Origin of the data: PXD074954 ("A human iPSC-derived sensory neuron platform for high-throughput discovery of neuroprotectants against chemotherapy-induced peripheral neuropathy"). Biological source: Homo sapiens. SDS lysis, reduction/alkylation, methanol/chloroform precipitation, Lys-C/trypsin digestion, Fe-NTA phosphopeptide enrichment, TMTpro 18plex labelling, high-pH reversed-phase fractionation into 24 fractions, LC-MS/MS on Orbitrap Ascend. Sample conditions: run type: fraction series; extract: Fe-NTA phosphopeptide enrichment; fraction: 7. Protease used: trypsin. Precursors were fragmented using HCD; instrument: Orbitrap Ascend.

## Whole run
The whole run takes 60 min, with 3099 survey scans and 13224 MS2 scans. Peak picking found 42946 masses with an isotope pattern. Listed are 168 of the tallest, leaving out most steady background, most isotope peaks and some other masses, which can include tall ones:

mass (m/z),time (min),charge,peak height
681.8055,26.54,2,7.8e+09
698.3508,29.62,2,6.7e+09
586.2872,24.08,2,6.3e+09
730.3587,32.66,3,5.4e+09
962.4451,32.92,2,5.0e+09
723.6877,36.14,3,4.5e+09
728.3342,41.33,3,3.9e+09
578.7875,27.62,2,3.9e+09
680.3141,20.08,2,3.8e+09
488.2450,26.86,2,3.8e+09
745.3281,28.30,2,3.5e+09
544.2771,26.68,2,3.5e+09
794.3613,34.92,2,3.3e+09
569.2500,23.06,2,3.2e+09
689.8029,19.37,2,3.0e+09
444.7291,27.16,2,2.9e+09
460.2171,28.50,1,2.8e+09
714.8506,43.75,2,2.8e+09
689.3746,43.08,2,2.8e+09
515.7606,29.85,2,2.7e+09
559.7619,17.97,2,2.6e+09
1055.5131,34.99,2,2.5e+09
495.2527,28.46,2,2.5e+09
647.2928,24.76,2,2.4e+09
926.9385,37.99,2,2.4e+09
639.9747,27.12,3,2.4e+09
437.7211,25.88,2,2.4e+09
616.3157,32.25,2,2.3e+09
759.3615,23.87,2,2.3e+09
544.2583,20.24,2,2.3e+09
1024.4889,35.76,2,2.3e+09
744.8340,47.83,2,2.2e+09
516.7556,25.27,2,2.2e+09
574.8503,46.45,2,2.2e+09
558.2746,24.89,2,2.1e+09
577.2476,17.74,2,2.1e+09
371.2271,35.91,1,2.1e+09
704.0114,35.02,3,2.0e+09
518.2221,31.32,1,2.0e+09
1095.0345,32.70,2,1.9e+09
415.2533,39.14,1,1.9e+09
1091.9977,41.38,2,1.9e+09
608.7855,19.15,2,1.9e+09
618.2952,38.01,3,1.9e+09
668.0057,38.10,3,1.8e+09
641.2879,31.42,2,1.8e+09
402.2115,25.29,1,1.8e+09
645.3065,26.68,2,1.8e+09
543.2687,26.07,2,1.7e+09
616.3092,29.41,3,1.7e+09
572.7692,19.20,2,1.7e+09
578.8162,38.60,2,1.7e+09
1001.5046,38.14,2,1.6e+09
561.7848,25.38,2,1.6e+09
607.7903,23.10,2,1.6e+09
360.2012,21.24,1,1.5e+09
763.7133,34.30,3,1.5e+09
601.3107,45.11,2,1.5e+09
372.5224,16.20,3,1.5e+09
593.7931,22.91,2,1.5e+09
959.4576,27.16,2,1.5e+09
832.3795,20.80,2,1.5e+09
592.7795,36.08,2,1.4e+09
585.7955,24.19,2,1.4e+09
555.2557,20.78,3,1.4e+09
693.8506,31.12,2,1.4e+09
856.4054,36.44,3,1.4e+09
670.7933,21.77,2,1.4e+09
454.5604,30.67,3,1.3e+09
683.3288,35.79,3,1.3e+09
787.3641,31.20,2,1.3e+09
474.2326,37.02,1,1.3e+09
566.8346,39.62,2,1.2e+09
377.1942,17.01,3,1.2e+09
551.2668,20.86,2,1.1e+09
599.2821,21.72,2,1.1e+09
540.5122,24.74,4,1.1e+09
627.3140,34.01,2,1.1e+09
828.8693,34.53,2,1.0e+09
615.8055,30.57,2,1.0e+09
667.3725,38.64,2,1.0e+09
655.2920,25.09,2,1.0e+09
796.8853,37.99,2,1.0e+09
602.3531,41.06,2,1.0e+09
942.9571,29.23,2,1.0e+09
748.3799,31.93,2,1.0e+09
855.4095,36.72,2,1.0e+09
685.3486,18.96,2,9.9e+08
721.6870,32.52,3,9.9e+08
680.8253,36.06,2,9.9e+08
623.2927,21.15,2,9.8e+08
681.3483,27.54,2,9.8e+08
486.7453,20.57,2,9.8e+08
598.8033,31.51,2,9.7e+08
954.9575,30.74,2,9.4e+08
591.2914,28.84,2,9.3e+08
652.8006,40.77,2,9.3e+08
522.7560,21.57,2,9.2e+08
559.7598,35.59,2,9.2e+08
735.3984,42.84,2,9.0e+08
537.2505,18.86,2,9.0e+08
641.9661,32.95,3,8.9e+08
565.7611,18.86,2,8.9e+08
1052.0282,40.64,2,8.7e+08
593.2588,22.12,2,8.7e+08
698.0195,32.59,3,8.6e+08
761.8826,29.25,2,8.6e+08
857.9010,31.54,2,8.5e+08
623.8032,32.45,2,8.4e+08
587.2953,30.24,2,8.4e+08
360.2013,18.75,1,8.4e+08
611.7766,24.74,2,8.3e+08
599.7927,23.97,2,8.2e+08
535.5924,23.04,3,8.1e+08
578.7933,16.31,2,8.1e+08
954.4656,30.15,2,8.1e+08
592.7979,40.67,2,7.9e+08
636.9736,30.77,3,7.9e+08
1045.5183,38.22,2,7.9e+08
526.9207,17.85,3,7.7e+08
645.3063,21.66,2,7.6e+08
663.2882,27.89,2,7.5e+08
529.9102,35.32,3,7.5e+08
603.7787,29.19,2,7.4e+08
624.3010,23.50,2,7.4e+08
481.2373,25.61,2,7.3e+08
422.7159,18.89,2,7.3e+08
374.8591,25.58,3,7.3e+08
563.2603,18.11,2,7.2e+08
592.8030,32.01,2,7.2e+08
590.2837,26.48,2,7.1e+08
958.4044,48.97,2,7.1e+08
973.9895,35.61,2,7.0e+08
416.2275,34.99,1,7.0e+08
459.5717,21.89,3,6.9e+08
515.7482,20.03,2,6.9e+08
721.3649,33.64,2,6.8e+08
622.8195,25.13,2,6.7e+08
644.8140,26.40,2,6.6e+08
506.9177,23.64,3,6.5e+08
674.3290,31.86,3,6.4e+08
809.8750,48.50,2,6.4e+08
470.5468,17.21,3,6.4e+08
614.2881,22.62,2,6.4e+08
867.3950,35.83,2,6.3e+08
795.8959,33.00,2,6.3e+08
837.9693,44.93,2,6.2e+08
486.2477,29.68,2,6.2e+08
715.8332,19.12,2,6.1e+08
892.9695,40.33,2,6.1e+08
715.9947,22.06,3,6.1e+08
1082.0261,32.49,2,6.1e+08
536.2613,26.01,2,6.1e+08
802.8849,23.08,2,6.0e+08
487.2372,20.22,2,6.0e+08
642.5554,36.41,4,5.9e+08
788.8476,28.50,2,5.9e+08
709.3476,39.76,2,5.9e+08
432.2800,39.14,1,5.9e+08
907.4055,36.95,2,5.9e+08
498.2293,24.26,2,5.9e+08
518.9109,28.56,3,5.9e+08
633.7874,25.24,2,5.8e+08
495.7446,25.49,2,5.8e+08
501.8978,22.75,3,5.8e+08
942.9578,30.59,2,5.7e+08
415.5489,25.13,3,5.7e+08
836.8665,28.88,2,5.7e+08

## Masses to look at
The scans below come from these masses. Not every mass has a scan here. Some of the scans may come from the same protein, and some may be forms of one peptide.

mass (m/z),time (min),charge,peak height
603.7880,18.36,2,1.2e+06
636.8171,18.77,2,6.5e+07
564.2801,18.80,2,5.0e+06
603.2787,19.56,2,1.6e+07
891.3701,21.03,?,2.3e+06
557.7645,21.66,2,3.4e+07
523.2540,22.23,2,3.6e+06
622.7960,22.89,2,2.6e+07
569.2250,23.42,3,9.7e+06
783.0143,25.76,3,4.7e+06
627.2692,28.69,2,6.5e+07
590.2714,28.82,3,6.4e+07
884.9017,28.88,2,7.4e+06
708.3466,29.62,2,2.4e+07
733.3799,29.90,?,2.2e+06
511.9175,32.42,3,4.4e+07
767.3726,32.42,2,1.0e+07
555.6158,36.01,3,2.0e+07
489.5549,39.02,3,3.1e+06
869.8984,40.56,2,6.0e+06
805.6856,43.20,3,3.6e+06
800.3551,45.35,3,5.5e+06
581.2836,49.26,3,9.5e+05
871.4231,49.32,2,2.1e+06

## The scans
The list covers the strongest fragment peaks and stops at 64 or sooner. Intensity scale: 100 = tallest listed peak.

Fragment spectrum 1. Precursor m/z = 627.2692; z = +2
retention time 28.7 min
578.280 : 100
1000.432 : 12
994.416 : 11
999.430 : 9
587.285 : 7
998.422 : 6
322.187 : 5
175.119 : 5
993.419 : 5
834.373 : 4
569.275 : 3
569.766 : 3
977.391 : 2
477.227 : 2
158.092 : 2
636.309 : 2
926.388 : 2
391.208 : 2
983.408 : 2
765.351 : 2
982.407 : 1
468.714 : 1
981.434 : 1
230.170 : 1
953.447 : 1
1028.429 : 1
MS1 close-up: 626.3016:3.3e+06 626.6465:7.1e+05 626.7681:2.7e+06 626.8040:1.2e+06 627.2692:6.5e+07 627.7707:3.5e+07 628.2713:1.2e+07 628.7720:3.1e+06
Sequences that fit: {"(+304.21)-GC(+57.02)NES(+79.97)FR": "99%"}
Assignments: 158.092 = y1-NH3, 175.119 = y1, 322.187 = y2, 391.208 = y3-H3PO4, 578.280 = parent-H3PO4++, 636.309 = b3, 765.351 = b4, 834.373 = b5-H3PO4, 981.434 = b6-H3PO4

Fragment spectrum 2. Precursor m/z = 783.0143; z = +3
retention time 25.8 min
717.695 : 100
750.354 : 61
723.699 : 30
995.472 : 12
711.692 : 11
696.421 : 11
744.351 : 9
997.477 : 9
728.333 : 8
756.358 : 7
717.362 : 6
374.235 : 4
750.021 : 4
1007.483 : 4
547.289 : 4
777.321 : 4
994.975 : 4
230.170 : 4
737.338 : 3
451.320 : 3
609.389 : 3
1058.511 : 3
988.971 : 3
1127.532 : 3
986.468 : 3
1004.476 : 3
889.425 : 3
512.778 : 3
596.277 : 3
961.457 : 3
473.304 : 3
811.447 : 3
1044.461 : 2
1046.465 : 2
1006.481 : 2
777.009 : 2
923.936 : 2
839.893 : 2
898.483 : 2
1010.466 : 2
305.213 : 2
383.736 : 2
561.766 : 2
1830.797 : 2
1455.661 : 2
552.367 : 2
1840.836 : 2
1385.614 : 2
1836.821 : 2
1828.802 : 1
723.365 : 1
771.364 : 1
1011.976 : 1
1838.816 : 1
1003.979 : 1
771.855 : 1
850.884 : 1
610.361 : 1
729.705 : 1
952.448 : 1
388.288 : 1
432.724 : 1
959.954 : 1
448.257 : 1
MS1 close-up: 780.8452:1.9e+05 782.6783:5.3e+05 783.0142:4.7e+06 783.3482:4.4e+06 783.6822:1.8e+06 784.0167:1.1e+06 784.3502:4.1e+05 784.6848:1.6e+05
Sequences that fit: {"(+304.21)-S(+79.97)VHREES(+79.97)C(+57.02)SDSGTK(+304.21)": "99%"}
Assignments: 305.213 = cleaved tag, 383.736 = b4-H3PO4++, 432.724 = b4++, 448.257 = b5-H3PO4++, 451.320 = y1, 473.304 = b2-H3PO4, 512.778 = b6-H3PO4++, 552.367 = y2, 561.766 = b6++, 596.277 = b7-H3PO4++, 609.389 = y3, 610.361 = b3-H3PO4, 696.421 = y4, 750.354 = parent-H3PO4+++, 771.364 = y11-H3PO4++, 777.009 = parent-H2O+++, 777.321 = b10-H3PO4++, 811.447 = y5, 839.893 = y12-H3PO4++, 889.425 = y13-H3PO4++, 898.483 = y6, 1058.511 = y7, 1127.532 = y8-H3PO4, 1385.614 = y10-H3PO4

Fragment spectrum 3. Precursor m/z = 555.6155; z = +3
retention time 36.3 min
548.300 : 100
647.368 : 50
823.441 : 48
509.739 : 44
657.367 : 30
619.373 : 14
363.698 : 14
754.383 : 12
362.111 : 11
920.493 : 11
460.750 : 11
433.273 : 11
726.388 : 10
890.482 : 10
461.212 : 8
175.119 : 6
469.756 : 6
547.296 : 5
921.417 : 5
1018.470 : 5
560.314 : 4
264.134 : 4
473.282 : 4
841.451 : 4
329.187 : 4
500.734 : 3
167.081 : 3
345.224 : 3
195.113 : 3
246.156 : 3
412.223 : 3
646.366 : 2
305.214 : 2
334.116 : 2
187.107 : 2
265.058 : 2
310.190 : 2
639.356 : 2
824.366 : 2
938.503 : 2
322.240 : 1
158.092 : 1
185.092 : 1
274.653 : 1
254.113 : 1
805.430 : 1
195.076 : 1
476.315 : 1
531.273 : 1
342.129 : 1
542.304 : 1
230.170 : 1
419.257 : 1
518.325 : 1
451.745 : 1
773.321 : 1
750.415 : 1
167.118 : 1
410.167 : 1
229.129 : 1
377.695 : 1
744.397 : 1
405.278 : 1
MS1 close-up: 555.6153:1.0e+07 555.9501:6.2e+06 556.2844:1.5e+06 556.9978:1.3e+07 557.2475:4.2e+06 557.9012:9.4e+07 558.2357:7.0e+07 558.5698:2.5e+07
Sequences that fit: {"(+304.21)-QDVPPS(+79.97)PSQVAR": "99%"}
Assignments: 158.092 = y1-NH3, 167.081 = int(PS-H2O), 167.118 = int(PP-CO), 175.119 = y1, 185.092 = int(PS), 195.113 = int(PP), 229.129 = y2-NH3, 246.156 = y2, 265.058 = int(PS(+79.97)), 305.214 = cleaved tag, 329.187 = y6++, 345.224 = y3, 362.111 = int(PPS(+79.97)), 363.698 = y7-H3PO4++, 405.278 = a1, 412.223 = y8-H3PO4++, 433.273 = b1, 460.750 = y9-H3PO4++, 461.212 = y8++, 473.282 = y4, 500.734 = y9-H2O++, 509.739 = y9++, 531.273 = b2-NH3, 542.304 = y5-H2O, 548.300 = b2, 560.314 = y5, 619.373 = a3, 639.356 = y6-H2O, 647.368 = b3, 657.367 = y6, 726.388 = y7-H3PO4, 823.441 = y8-H3PO4, 824.366 = y7, 920.493 = y9-H3PO4, 921.417 = y8, 1018.470 = y9

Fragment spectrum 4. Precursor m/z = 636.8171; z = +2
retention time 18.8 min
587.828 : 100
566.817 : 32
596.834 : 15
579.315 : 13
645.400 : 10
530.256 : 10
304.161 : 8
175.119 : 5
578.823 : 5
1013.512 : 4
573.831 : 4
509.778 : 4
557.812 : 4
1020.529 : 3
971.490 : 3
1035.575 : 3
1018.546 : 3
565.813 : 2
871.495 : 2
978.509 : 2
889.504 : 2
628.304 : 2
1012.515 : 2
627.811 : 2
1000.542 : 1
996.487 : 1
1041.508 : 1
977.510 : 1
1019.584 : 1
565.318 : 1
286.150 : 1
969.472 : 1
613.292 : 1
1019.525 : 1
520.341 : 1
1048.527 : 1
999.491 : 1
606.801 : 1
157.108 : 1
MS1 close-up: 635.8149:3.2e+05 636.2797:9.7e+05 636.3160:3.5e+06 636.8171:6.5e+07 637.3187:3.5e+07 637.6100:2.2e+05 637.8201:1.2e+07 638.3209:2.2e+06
Sequences that fit: {"(+304.21)-TRT(+79.97)PEER": "90%", "(+304.21)-T(+79.97)RTPEER": "5%"}
The doubt is over which residue is modified.
Assignments under the best match: 157.108 = y1-H2O, 175.119 = y1, 286.150 = y2-H2O, 304.161 = y2, 530.256 = y4, 587.828 = parent-H3PO4++, 613.292 = y5-H3PO4, 627.811 = parent-H2O++, 628.304 = parent-NH3++, 645.400 = b3-H3PO4, 871.495 = b5-H3PO4, 969.472 = b5, 1000.542 = b6-H3PO4

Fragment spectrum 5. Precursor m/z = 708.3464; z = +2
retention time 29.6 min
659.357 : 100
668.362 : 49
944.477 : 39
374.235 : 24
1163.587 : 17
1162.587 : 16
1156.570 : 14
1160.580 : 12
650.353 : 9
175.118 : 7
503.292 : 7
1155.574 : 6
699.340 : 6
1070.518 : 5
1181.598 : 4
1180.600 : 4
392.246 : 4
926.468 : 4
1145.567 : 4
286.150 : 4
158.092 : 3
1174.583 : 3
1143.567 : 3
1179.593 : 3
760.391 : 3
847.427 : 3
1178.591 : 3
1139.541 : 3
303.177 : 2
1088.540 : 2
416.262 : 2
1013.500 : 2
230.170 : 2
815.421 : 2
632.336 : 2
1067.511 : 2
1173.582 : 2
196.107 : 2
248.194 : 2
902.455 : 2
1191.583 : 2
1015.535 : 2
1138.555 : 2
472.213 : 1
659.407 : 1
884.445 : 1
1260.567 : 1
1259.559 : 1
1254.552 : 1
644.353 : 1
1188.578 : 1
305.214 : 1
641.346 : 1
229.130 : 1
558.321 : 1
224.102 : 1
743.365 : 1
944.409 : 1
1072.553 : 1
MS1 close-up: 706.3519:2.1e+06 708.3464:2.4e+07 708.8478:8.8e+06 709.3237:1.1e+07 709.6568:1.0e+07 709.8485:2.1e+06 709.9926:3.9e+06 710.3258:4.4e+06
Sequences that fit: {"(+304.21)-S(+79.97)PSQESIGAR": "99%"}
Assignments: 158.092 = y1-NH3, 175.118 = y1, 229.130 = y2-NH3, 286.150 = y3-NH3, 303.177 = y3, 305.214 = cleaved tag, 416.262 = y4, 472.213 = b1, 503.292 = y5, 558.321 = b3-H3PO4, 632.336 = y6, 659.357 = parent-H3PO4++, 699.340 = parent-H2O++, 743.365 = y7-NH3, 760.391 = y7, 815.421 = b5-H3PO4, 847.427 = y8, 902.455 = b6-H3PO4, 926.468 = y9-H2O, 944.477 = y9, 1015.535 = b7-H3PO4, 1072.553 = b8-H3PO4

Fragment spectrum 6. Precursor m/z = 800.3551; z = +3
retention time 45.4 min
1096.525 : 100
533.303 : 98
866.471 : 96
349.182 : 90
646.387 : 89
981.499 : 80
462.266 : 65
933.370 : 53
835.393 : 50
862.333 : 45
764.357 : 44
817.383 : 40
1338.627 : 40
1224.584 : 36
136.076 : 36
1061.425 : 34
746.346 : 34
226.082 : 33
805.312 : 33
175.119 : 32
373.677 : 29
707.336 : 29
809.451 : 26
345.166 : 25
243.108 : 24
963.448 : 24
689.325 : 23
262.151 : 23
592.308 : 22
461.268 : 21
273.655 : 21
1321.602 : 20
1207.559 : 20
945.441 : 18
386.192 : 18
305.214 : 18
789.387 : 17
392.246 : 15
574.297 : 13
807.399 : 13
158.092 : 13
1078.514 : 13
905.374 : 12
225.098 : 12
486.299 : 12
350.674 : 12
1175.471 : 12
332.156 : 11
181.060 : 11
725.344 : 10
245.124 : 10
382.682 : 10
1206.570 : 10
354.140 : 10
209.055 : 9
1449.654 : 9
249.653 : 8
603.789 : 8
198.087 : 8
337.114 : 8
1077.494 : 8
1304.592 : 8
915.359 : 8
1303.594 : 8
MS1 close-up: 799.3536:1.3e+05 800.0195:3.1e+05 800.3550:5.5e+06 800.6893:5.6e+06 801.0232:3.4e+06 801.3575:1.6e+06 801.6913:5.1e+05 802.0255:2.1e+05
Sequences that fit: {"(+304.21)-SS(+79.97)MDGAQNQDDGYLALSSR": "98%"}
Assignments: 136.076 = imm(Y), 158.092 = y1-NH3, 175.119 = y1, 243.108 = int(QN), 245.124 = y2-NH3, 262.151 = y2, 305.214 = cleaved tag, 332.156 = y3-NH3, 349.182 = y3, 392.246 = b1, 461.268 = b2-H3PO4, 462.266 = y4, 533.303 = y5, 592.308 = b3-H3PO4, 603.789 = y11-H2O++, 646.387 = y6, 707.336 = b4-H3PO4, 764.357 = b5-H3PO4, 805.312 = b4, 809.451 = y7, 835.393 = b6-H3PO4, 862.333 = b5, 866.471 = y8, 905.374 = a6, 915.359 = b6-H2O, 933.370 = b6, 963.448 = b7-H3PO4, 981.499 = y9, 1061.425 = b7, 1077.494 = b8-H3PO4, 1078.514 = y10-H2O, 1096.525 = y10, 1175.471 = b8, 1206.570 = y11-H2O, 1207.559 = y11-NH3, 1224.584 = y11, 1321.602 = y12-NH3, 1338.627 = y12, 1449.654 = y13-NH3

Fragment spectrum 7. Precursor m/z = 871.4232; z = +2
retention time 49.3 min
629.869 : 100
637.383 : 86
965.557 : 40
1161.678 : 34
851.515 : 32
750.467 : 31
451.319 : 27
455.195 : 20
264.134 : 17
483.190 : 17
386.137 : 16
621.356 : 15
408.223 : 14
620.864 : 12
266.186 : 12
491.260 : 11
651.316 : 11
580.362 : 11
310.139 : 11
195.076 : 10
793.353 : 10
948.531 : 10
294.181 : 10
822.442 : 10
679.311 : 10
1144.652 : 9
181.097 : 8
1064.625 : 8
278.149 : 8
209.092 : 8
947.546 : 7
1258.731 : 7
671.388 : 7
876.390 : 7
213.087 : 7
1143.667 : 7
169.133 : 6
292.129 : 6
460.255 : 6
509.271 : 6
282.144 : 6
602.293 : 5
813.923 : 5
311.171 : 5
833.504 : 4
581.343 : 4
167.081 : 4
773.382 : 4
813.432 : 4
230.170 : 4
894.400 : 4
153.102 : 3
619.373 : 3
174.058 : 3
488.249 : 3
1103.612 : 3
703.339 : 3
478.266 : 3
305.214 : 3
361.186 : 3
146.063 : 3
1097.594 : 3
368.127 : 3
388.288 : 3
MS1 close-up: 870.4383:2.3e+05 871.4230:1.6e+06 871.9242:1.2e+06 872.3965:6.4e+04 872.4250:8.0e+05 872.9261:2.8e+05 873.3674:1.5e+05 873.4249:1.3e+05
Sequences that fit: {"(+42.01)-MET(+79.97)PPVNTIGEK(+304.21)": "99%"}
Assignments: 146.063 = a1, 174.058 = b1, 294.181 = int(PPV), 305.214 = cleaved tag, 311.171 = int(PVN), 386.137 = b3-H3PO4, 408.223 = int(PPVN), 451.319 = y1, 483.190 = b4-H3PO4, 509.271 = int(PPVNT), 580.362 = y2, 581.343 = y8++, 619.373 = y3-H2O, 620.864 = y9-H2O++, 621.356 = y9-NH3++, 629.869 = y9++, 637.383 = y3, 671.388 = y10-H3PO4++, 679.311 = b6-H3PO4, 750.467 = y4, 793.353 = b7-H3PO4, 833.504 = y5-H2O, 851.515 = y5, 894.400 = b8-H3PO4, 947.546 = y6-H2O, 948.531 = y6-NH3, 965.557 = y6, 1064.625 = y7, 1143.667 = y8-H2O, 1144.652 = y8-NH3, 1161.678 = y8, 1258.731 = y9

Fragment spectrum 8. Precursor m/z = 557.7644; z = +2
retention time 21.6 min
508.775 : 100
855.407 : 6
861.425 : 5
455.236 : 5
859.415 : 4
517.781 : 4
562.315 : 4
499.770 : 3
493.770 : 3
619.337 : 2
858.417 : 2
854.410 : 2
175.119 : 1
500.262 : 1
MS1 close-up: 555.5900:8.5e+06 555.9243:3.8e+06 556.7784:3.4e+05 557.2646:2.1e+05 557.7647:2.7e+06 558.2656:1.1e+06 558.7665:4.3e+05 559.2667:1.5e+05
Sequences that fit: {"(+304.21)-AGEGPGS(+79.97)R": "90%"}
Assignments: 175.119 = y1, 455.236 = y5-H3PO4, 508.775 = parent-H3PO4++, 562.315 = b3, 619.337 = b4

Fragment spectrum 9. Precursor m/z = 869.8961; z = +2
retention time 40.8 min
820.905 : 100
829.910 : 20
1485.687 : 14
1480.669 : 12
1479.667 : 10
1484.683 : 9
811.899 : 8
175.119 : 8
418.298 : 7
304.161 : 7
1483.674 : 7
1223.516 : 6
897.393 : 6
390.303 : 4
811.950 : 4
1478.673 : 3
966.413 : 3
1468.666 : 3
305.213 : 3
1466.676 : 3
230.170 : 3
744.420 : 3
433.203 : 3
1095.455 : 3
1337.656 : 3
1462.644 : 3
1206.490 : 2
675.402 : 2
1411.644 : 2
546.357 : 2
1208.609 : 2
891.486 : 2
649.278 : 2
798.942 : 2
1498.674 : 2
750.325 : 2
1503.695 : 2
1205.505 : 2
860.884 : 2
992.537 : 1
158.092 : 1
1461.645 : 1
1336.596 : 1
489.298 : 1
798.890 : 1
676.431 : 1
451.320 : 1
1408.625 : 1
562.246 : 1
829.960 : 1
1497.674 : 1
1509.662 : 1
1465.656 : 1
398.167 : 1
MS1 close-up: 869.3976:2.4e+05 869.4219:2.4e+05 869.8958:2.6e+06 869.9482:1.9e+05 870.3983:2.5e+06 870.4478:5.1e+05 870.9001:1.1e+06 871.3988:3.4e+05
Sequences that fit: {"(+304.21)-IQES(+79.97)FTSEEER": "99%"}
Assignments: 158.092 = y1-NH3, 175.119 = y1, 304.161 = y2, 305.213 = cleaved tag, 390.303 = a1, 418.298 = b1, 433.203 = y3, 546.357 = b2, 562.246 = y4, 649.278 = y5, 675.402 = b3, 744.420 = b4-H3PO4, 750.325 = y6, 820.905 = parent-H3PO4++, 860.884 = parent-H2O++, 891.486 = b5-H3PO4, 897.393 = y7, 966.413 = y8-H3PO4, 992.537 = b6-H3PO4, 1095.455 = y9-H3PO4, 1208.609 = b8-H3PO4, 1223.516 = y10-H3PO4, 1337.656 = b9-H3PO4

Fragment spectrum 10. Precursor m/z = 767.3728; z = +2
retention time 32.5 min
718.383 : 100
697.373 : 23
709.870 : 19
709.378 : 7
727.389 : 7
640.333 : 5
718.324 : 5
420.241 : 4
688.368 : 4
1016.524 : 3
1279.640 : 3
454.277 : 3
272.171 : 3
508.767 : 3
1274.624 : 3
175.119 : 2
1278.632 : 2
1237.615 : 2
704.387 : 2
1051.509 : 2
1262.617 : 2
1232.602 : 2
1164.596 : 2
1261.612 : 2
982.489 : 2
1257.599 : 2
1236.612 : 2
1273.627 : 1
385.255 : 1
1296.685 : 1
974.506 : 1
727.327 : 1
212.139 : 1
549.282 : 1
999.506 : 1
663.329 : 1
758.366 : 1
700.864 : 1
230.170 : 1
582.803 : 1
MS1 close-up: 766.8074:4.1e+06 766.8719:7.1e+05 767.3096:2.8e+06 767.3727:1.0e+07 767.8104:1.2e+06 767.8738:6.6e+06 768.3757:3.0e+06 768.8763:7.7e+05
Sequences that fit: {"(+304.21)-DENYRS(+79.97)LPR": "99%"}
Assignments: 175.119 = y1, 272.171 = y2, 385.255 = y3, 420.241 = b1, 454.277 = y4-H3PO4, 508.767 = y8-H3PO4++, 549.282 = b2, 582.803 = b7-H3PO4++, 663.329 = b3, 718.383 = parent-H3PO4++, 758.366 = parent-H2O++, 982.489 = b5, 1016.524 = y8-H3PO4, 1051.509 = b6-H3PO4, 1164.596 = b7-H3PO4

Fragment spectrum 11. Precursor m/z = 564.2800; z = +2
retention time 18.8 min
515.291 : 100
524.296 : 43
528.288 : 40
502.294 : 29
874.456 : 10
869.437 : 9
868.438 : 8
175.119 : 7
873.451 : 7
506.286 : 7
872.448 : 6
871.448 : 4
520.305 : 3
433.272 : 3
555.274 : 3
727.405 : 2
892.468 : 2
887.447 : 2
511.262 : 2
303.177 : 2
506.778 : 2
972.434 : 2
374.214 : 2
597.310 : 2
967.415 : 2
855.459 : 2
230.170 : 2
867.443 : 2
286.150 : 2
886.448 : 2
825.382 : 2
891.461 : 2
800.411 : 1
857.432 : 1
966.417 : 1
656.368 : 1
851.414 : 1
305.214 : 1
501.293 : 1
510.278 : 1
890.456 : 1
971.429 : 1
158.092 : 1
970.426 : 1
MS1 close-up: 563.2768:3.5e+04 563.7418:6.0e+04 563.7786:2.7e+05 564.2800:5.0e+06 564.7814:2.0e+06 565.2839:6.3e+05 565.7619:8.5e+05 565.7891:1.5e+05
Sequences that fit: {"(+304.21)-QS(+79.97)PGAQR": "99%"}
Assignments: 158.092 = y1-NH3, 175.119 = y1, 286.150 = y2-NH3, 303.177 = y2, 305.214 = cleaved tag, 374.214 = y3, 433.272 = b1, 502.294 = b2-H3PO4, 511.262 = y5-NH3, 515.291 = parent-H3PO4++, 528.288 = y5, 555.274 = parent-H2O++, 597.310 = y6-H3PO4, 656.368 = b4-H3PO4, 727.405 = b5-H3PO4, 825.382 = b5, 855.459 = b6-H3PO4

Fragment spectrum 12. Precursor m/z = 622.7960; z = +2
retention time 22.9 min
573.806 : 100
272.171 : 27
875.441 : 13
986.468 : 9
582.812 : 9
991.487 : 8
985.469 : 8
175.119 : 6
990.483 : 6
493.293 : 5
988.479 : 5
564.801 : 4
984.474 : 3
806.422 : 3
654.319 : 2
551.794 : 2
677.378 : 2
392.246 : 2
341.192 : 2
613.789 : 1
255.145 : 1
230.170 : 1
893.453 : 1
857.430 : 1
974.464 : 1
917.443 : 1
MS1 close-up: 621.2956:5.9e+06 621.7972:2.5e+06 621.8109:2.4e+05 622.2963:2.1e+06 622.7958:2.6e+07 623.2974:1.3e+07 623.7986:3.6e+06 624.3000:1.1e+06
Sequences that fit: {"(+304.21)-STPSES(+79.97)PR": "99%"}
Assignments: 175.119 = y1, 255.145 = y2-NH3, 272.171 = y2, 341.192 = y3-H3PO4, 392.246 = b1, 493.293 = b2, 573.806 = parent-H3PO4++, 613.789 = parent-H2O++, 654.319 = y6-H3PO4, 677.378 = b4, 806.422 = b5, 875.441 = b6-H3PO4

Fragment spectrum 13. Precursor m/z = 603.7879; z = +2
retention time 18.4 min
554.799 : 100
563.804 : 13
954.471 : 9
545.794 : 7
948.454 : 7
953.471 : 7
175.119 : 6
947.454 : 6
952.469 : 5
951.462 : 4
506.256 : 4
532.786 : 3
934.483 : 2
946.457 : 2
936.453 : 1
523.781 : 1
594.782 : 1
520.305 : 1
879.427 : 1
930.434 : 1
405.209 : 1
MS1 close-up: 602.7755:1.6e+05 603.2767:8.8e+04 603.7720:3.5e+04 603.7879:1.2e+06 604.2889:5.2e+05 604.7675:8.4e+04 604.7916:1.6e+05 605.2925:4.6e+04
Sequences that fit: {"(+304.21)-SQT(+79.97)TTER": "85%", "(+304.21)-S(+79.97)QTTTER": "10%"}
The doubt is over which residue is modified.
Assignments under the best match: 175.119 = y1, 405.209 = y3, 506.256 = y4, 520.305 = b2, 554.799 = parent-H3PO4++, 594.782 = parent-H2O++, 934.483 = b6-H3PO4

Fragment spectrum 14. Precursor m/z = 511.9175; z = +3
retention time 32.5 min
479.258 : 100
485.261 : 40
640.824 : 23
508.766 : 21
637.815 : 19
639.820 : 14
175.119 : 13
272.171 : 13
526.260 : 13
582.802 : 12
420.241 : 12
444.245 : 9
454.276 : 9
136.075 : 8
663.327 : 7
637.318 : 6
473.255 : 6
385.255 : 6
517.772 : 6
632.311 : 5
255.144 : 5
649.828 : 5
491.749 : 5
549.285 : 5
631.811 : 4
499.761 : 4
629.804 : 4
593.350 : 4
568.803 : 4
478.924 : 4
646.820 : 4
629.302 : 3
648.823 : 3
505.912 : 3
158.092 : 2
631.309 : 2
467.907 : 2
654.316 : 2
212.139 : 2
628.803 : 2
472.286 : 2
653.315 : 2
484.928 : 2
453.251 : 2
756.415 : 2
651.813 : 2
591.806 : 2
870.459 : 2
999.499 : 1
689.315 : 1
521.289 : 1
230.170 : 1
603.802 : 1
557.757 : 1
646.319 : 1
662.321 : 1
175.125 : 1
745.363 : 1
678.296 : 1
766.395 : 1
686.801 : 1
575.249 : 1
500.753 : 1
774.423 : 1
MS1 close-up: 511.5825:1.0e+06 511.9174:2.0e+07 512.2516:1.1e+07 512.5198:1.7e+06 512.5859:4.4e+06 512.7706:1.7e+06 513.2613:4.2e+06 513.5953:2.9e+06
The same neutral mass as scan 10, at another charge and at about the same time. Recurring here: that scan's b1, b2, b3, y1, y2 and y3.
Sequences that fit: {"(+304.21)-DENYRS(+79.97)LPR": "99%"}
Assignments: 136.075 = imm(Y), 158.092 = y1-NH3, 175.119 = y1, 255.144 = y2-NH3, 272.171 = y2, 385.255 = y3, 420.241 = b1, 444.245 = y7-H3PO4++, 454.276 = y4-H3PO4, 479.258 = parent-H3PO4+++, 491.749 = b5++, 505.912 = parent-H2O+++, 508.766 = y8-H3PO4++, 521.289 = a2, 526.260 = b6-H3PO4++, 549.285 = b2, 557.757 = y8++, 575.249 = b6++, 582.802 = b7-H3PO4++, 663.327 = b3

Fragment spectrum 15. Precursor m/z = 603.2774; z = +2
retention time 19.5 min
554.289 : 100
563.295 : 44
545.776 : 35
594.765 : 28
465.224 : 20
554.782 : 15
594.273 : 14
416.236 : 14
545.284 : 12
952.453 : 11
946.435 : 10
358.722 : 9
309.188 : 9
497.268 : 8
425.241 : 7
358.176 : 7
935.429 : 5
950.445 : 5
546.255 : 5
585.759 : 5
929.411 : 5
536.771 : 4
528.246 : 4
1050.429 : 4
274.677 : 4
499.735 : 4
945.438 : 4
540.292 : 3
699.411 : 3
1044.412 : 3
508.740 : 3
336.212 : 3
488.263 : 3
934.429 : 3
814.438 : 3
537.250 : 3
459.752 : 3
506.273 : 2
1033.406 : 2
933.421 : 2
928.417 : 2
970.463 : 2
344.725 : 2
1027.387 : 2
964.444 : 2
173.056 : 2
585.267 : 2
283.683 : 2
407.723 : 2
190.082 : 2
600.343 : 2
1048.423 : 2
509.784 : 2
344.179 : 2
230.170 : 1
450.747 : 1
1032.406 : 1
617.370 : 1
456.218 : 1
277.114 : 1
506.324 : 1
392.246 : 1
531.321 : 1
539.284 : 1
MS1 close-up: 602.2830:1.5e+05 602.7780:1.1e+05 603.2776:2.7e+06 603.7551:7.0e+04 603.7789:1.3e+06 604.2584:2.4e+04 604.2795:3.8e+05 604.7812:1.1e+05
Sequences that fit: {"(+304.21)-SRS(+79.97)VDSGN": "99%"}
Assignments: 173.056 = y2-NH3, 190.082 = y2, 277.114 = y3, 358.722 = b4-H3PO4++, 392.246 = b1, 416.236 = b5-H3PO4++, 456.218 = b5-H2O++, 459.752 = b6-H3PO4++, 465.224 = b5++, 488.263 = b7-H3PO4++, 499.735 = b6-H2O++, 508.740 = b6++, 528.246 = b7-H2O++, 531.321 = b2-NH3, 537.250 = b7++, 554.289 = parent-H3PO4++, 594.273 = parent-H2O++, 594.765 = parent-NH3++, 617.370 = b3-H3PO4

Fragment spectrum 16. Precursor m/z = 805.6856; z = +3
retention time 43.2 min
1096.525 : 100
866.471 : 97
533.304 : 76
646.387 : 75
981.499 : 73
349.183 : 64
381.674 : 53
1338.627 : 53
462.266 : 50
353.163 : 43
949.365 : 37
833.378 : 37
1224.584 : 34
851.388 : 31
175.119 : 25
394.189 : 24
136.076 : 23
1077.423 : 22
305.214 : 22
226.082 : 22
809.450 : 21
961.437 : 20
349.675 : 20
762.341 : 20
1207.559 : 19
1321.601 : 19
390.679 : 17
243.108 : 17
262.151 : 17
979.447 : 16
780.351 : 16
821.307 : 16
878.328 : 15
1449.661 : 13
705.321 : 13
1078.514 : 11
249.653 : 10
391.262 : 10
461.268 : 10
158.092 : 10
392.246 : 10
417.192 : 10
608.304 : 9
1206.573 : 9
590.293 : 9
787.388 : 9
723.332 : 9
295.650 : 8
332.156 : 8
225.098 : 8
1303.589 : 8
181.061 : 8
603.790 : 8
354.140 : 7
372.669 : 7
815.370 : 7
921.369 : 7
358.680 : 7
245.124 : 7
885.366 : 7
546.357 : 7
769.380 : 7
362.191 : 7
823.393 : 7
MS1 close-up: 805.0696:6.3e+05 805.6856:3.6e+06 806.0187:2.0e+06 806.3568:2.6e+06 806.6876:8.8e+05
Against scan 6, the neutral mass is about 15.99 Da heavier. Shared peaks include scan 6's y5, y6, y7, y8, y9, y10, y11 and y12. Shifted by that mass: that scan's b4 to 821.307, b5 to 878.328, b6 to 949.365, b7 to 1077.423.
Sequences that fit: {"(+304.21)-SS(+79.97)M(+15.99)DGAQNQDDGYLALSSR": "95%"}
Assignments: 136.076 = imm(Y), 158.092 = y1-NH3, 175.119 = y1, 243.108 = int(QN), 245.124 = y2-NH3, 262.151 = y2, 305.214 = cleaved tag, 332.156 = y3-NH3, 349.183 = y3, 392.246 = b1, 461.268 = b2-H3PO4, 462.266 = y4, 533.304 = y5, 603.790 = y11-H2O++, 608.304 = b3-H3PO4, 646.387 = y6, 723.332 = b4-H3PO4, 780.351 = b5-H3PO4, 809.450 = y7, 821.307 = b4, 851.388 = b6-H3PO4, 866.471 = y8, 878.328 = b5, 885.366 = b6-CH4SO, 921.369 = a6, 949.365 = b6, 979.447 = b7-H3PO4, 981.499 = y9, 1077.423 = b7, 1078.514 = y10-H2O, 1096.525 = y10, 1206.573 = y11-H2O, 1207.559 = y11-NH3, 1224.584 = y11, 1321.601 = y12-NH3, 1338.627 = y12, 1449.661 = y13-NH3

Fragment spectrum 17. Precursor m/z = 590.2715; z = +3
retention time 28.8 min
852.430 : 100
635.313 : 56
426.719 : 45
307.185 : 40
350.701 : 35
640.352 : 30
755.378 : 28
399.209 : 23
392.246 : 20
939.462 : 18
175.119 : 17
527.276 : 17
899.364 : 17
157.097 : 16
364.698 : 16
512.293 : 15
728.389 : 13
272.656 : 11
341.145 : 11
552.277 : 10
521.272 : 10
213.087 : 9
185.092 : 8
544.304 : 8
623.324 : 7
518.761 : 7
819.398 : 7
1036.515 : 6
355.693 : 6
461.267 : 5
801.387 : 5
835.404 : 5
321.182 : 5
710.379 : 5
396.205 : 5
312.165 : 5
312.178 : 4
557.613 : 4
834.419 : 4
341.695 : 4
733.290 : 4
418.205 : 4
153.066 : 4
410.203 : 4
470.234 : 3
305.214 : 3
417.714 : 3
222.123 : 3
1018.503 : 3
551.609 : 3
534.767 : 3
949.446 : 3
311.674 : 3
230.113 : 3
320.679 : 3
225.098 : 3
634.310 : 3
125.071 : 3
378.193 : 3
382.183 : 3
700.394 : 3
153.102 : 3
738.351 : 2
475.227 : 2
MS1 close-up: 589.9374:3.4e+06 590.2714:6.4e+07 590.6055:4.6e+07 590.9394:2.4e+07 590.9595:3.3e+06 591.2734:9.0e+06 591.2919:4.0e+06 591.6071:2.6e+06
Sequences that fit: {"(+304.21)-SC(+57.02)T(+79.97)PSPDQISHR": "99%"}
Assignments: 157.097 = int(PS-CO), 175.119 = y1, 185.092 = int(PS), 213.087 = int(PD), 225.098 = int(SH), 305.214 = cleaved tag, 311.674 = y5-H2O++, 312.165 = y5-NH3++, 312.178 = y2, 320.679 = y5++, 341.145 = int(PDQ), 378.193 = y6++, 382.183 = y3-NH3, 392.246 = b1, 399.209 = y3, 417.714 = y7-H2O++, 418.205 = y7-NH3++, 426.719 = y7++, 470.234 = y8++, 512.293 = y4, 518.761 = y9++, 552.277 = b2, 557.613 = parent-H3PO4+++, 623.324 = y5-NH3, 635.313 = b3-H3PO4, 640.352 = y5, 733.290 = b3, 738.351 = y6-NH3, 755.378 = y6, 819.398 = b5-H3PO4, 834.419 = y7-H2O, 835.404 = y7-NH3, 852.430 = y7, 899.364 = b5-H2O, 939.462 = y8, 1018.503 = y9-H2O, 1036.515 = y9

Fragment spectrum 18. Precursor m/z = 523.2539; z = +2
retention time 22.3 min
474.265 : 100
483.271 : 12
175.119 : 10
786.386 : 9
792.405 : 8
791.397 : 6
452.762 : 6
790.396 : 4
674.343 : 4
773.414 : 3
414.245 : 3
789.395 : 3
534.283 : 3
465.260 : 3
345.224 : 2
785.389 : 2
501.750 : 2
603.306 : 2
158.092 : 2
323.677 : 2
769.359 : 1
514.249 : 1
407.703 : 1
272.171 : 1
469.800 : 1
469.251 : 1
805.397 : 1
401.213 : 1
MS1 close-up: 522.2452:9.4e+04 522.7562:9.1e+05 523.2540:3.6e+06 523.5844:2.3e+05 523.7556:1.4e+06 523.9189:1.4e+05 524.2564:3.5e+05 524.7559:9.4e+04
Sequences that fit: {"(+304.21)-GGDS(+79.97)AVR": "70%", "none of these": "30%"}
Assignments: 158.092 = y1-NH3, 175.119 = y1, 345.224 = y3, 414.245 = y4-H3PO4, 474.265 = parent-H3PO4++, 514.249 = parent-H2O++, 534.283 = b3, 603.306 = b4-H3PO4, 674.343 = b5-H3PO4, 773.414 = b6-H3PO4

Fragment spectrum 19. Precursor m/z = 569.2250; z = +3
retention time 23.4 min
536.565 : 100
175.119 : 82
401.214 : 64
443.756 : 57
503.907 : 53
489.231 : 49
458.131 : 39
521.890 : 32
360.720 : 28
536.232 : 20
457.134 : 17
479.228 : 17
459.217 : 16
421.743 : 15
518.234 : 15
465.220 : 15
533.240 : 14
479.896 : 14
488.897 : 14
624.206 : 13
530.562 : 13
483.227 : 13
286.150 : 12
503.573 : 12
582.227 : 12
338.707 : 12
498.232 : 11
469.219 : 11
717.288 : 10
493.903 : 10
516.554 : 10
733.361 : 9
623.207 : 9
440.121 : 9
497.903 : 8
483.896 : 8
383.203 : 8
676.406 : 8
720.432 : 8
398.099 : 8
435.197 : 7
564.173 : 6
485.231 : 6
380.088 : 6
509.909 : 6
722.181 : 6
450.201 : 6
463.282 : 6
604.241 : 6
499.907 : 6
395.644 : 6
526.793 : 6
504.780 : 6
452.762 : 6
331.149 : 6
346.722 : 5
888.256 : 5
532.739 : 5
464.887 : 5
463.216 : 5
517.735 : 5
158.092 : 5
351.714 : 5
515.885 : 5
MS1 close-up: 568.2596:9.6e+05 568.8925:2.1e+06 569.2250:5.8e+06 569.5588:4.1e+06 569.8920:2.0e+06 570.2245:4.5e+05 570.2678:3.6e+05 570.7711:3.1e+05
Sequences that fit: no reliable match

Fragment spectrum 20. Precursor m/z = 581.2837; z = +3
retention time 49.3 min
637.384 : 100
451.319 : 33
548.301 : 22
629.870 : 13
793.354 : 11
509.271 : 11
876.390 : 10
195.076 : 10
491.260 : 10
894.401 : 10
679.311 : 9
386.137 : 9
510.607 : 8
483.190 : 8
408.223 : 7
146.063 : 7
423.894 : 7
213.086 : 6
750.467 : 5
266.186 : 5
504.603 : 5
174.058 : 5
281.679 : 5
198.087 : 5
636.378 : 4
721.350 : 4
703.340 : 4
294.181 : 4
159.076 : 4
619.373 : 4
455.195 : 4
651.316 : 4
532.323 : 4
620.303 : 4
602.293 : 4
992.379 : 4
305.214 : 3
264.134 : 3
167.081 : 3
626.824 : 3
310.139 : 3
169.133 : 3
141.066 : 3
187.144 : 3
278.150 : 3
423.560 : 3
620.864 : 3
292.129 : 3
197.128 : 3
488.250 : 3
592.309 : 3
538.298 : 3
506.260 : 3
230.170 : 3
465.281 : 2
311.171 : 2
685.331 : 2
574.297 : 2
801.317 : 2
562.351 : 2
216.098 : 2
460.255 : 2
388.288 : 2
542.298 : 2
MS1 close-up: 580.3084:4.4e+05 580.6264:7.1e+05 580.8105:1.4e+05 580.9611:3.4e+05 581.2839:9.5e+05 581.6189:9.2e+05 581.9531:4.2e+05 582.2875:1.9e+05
The same neutral mass as scan 7, in a different charge state and at about the same time. The peaks in common include scan 7's b1, y1, y3, y4 and y9++.
Sequences that fit: {"(+42.01)-MET(+79.97)PPVNTIGEK(+304.21)": "99%"}
Assignments: 146.063 = a1, 169.133 = int(PV-CO), 174.058 = b1, 197.128 = int(PV), 198.087 = int(NT-H2O), 216.098 = int(NT), 281.679 = y2-H2O++, 294.181 = int(PPV), 305.214 = cleaved tag, 311.171 = int(PVN), 386.137 = b3-H3PO4, 408.223 = int(PPVN), 451.319 = y1, 483.190 = b4-H3PO4, 509.271 = int(PPVNT), 562.351 = y2-H2O, 619.373 = y3-H2O, 620.864 = y9-H2O++, 629.870 = y9++, 637.384 = y3, 679.311 = b6-H3PO4, 750.467 = y4, 793.354 = b7-H3PO4, 894.401 = b8-H3PO4, 992.379 = b8

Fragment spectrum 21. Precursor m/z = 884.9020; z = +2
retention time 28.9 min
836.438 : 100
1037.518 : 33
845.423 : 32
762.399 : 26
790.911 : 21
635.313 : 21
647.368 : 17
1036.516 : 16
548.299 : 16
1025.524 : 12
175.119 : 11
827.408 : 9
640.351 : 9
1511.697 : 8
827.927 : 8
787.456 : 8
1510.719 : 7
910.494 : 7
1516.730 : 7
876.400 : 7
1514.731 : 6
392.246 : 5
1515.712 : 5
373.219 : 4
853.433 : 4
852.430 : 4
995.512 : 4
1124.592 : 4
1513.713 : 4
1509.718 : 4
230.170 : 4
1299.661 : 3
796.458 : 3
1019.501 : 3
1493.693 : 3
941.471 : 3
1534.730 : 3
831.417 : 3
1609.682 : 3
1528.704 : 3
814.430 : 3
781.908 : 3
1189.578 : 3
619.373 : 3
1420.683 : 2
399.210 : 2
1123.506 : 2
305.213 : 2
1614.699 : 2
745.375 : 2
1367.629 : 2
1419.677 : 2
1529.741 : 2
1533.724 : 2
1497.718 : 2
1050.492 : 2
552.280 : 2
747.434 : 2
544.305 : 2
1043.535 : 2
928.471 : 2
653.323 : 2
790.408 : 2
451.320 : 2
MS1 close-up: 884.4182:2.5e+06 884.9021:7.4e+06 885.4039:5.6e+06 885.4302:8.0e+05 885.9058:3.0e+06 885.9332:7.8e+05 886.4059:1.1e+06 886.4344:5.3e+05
The same neutral mass as scan 17, at another charge and at about the same time. Shared peaks include that scan's b1, b2, y1, y3, y5, y7 and y9.
Sequences that fit: {"(+304.21)-SC(+57.02)T(+79.97)PSPDQISHR": "95%"}
Assignments: 175.119 = y1, 305.213 = cleaved tag, 392.246 = b1, 399.210 = y3, 552.280 = b2, 635.313 = b3-H3PO4, 640.351 = y5, 852.430 = y7, 853.433 = y7 isotope, 1036.516 = y9

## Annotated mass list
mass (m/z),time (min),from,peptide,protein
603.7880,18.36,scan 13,(+304.21)-SQT(+79.97)TTER (site uncertain),MDC1
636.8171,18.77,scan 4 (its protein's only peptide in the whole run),(+304.21)-TRT(+79.97)PEER (site uncertain),APBA2 (rests on one peptide)
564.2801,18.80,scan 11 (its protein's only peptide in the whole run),(+304.21)-QS(+79.97)PGAQR,MRGPRG-AS1 (or a close relative) (rests on one peptide)
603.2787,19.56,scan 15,(+304.21)-SRS(+79.97)VDSGN,SRSF5
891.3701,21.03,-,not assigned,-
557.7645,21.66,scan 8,(+304.21)-AGEGPGS(+79.97)R,NAV2
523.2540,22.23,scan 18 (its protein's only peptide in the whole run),(+304.21)-GGDS(+79.97)AVR (uncertain),"DYRK2, if the peptide is right (rests on one peptide)"
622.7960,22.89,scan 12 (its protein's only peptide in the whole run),(+304.21)-STPSES(+79.97)PR,EFCAB7 (rests on one peptide)
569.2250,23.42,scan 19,not assigned,-
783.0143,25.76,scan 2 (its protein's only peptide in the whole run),(+304.21)-S(+79.97)VHREES(+79.97)C(+57.02)SDSGTK(+304.21),CAMSAP1 (rests on one peptide)
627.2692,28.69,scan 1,(+304.21)-GC(+57.02)NES(+79.97)FR,PARD3 (or a close relative)
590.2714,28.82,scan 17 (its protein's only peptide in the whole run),(+304.21)-SC(+57.02)T(+79.97)PSPDQISHR,ZC3HAV1 (rests on one peptide)
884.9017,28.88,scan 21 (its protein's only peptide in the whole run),(+304.21)-SC(+57.02)T(+79.97)PSPDQISHR,ZC3HAV1 (rests on one peptide)
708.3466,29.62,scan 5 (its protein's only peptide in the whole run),(+304.21)-S(+79.97)PSQESIGAR,CASKIN2 (rests on one peptide)
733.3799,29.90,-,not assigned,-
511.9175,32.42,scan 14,(+304.21)-DENYRS(+79.97)LPR,PARD3
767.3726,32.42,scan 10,(+304.21)-DENYRS(+79.97)LPR,PARD3
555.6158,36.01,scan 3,(+304.21)-QDVPPS(+79.97)PSQVAR,PARD3
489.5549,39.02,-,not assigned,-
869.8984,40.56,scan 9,(+304.21)-IQES(+79.97)FTSEEER,PARD3
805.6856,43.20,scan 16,(+304.21)-SS(+79.97)M(+15.99)DGAQNQDDGYLALSSR,NAV2
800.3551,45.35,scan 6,(+304.21)-SS(+79.97)MDGAQNQDDGYLALSSR,NAV2
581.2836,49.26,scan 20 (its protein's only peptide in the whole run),(+42.01)-MET(+79.97)PPVNTIGEK(+304.21),FKBPL (rests on one peptide)
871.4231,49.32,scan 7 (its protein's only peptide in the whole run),(+42.01)-MET(+79.97)PPVNTIGEK(+304.21),FKBPL (rests on one peptide)

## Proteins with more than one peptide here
- Scans 1, 3, 9, 10 and 14: 4 peptides of Partitioning defective 3 homolog (PARD3, Q8TEW0). These scans cover residues 196-204, 920-926, 1043-1053 and 1330-1341 of its 1356 residues. 1 of the peptides could also come from a close relative.
- Scans 6, 8 and 16: 2 peptides of Neuron navigator 2 (NAV2, Q8IVL1). These scans cover residues 439-446 and 1190-1208 of its 2488 residues.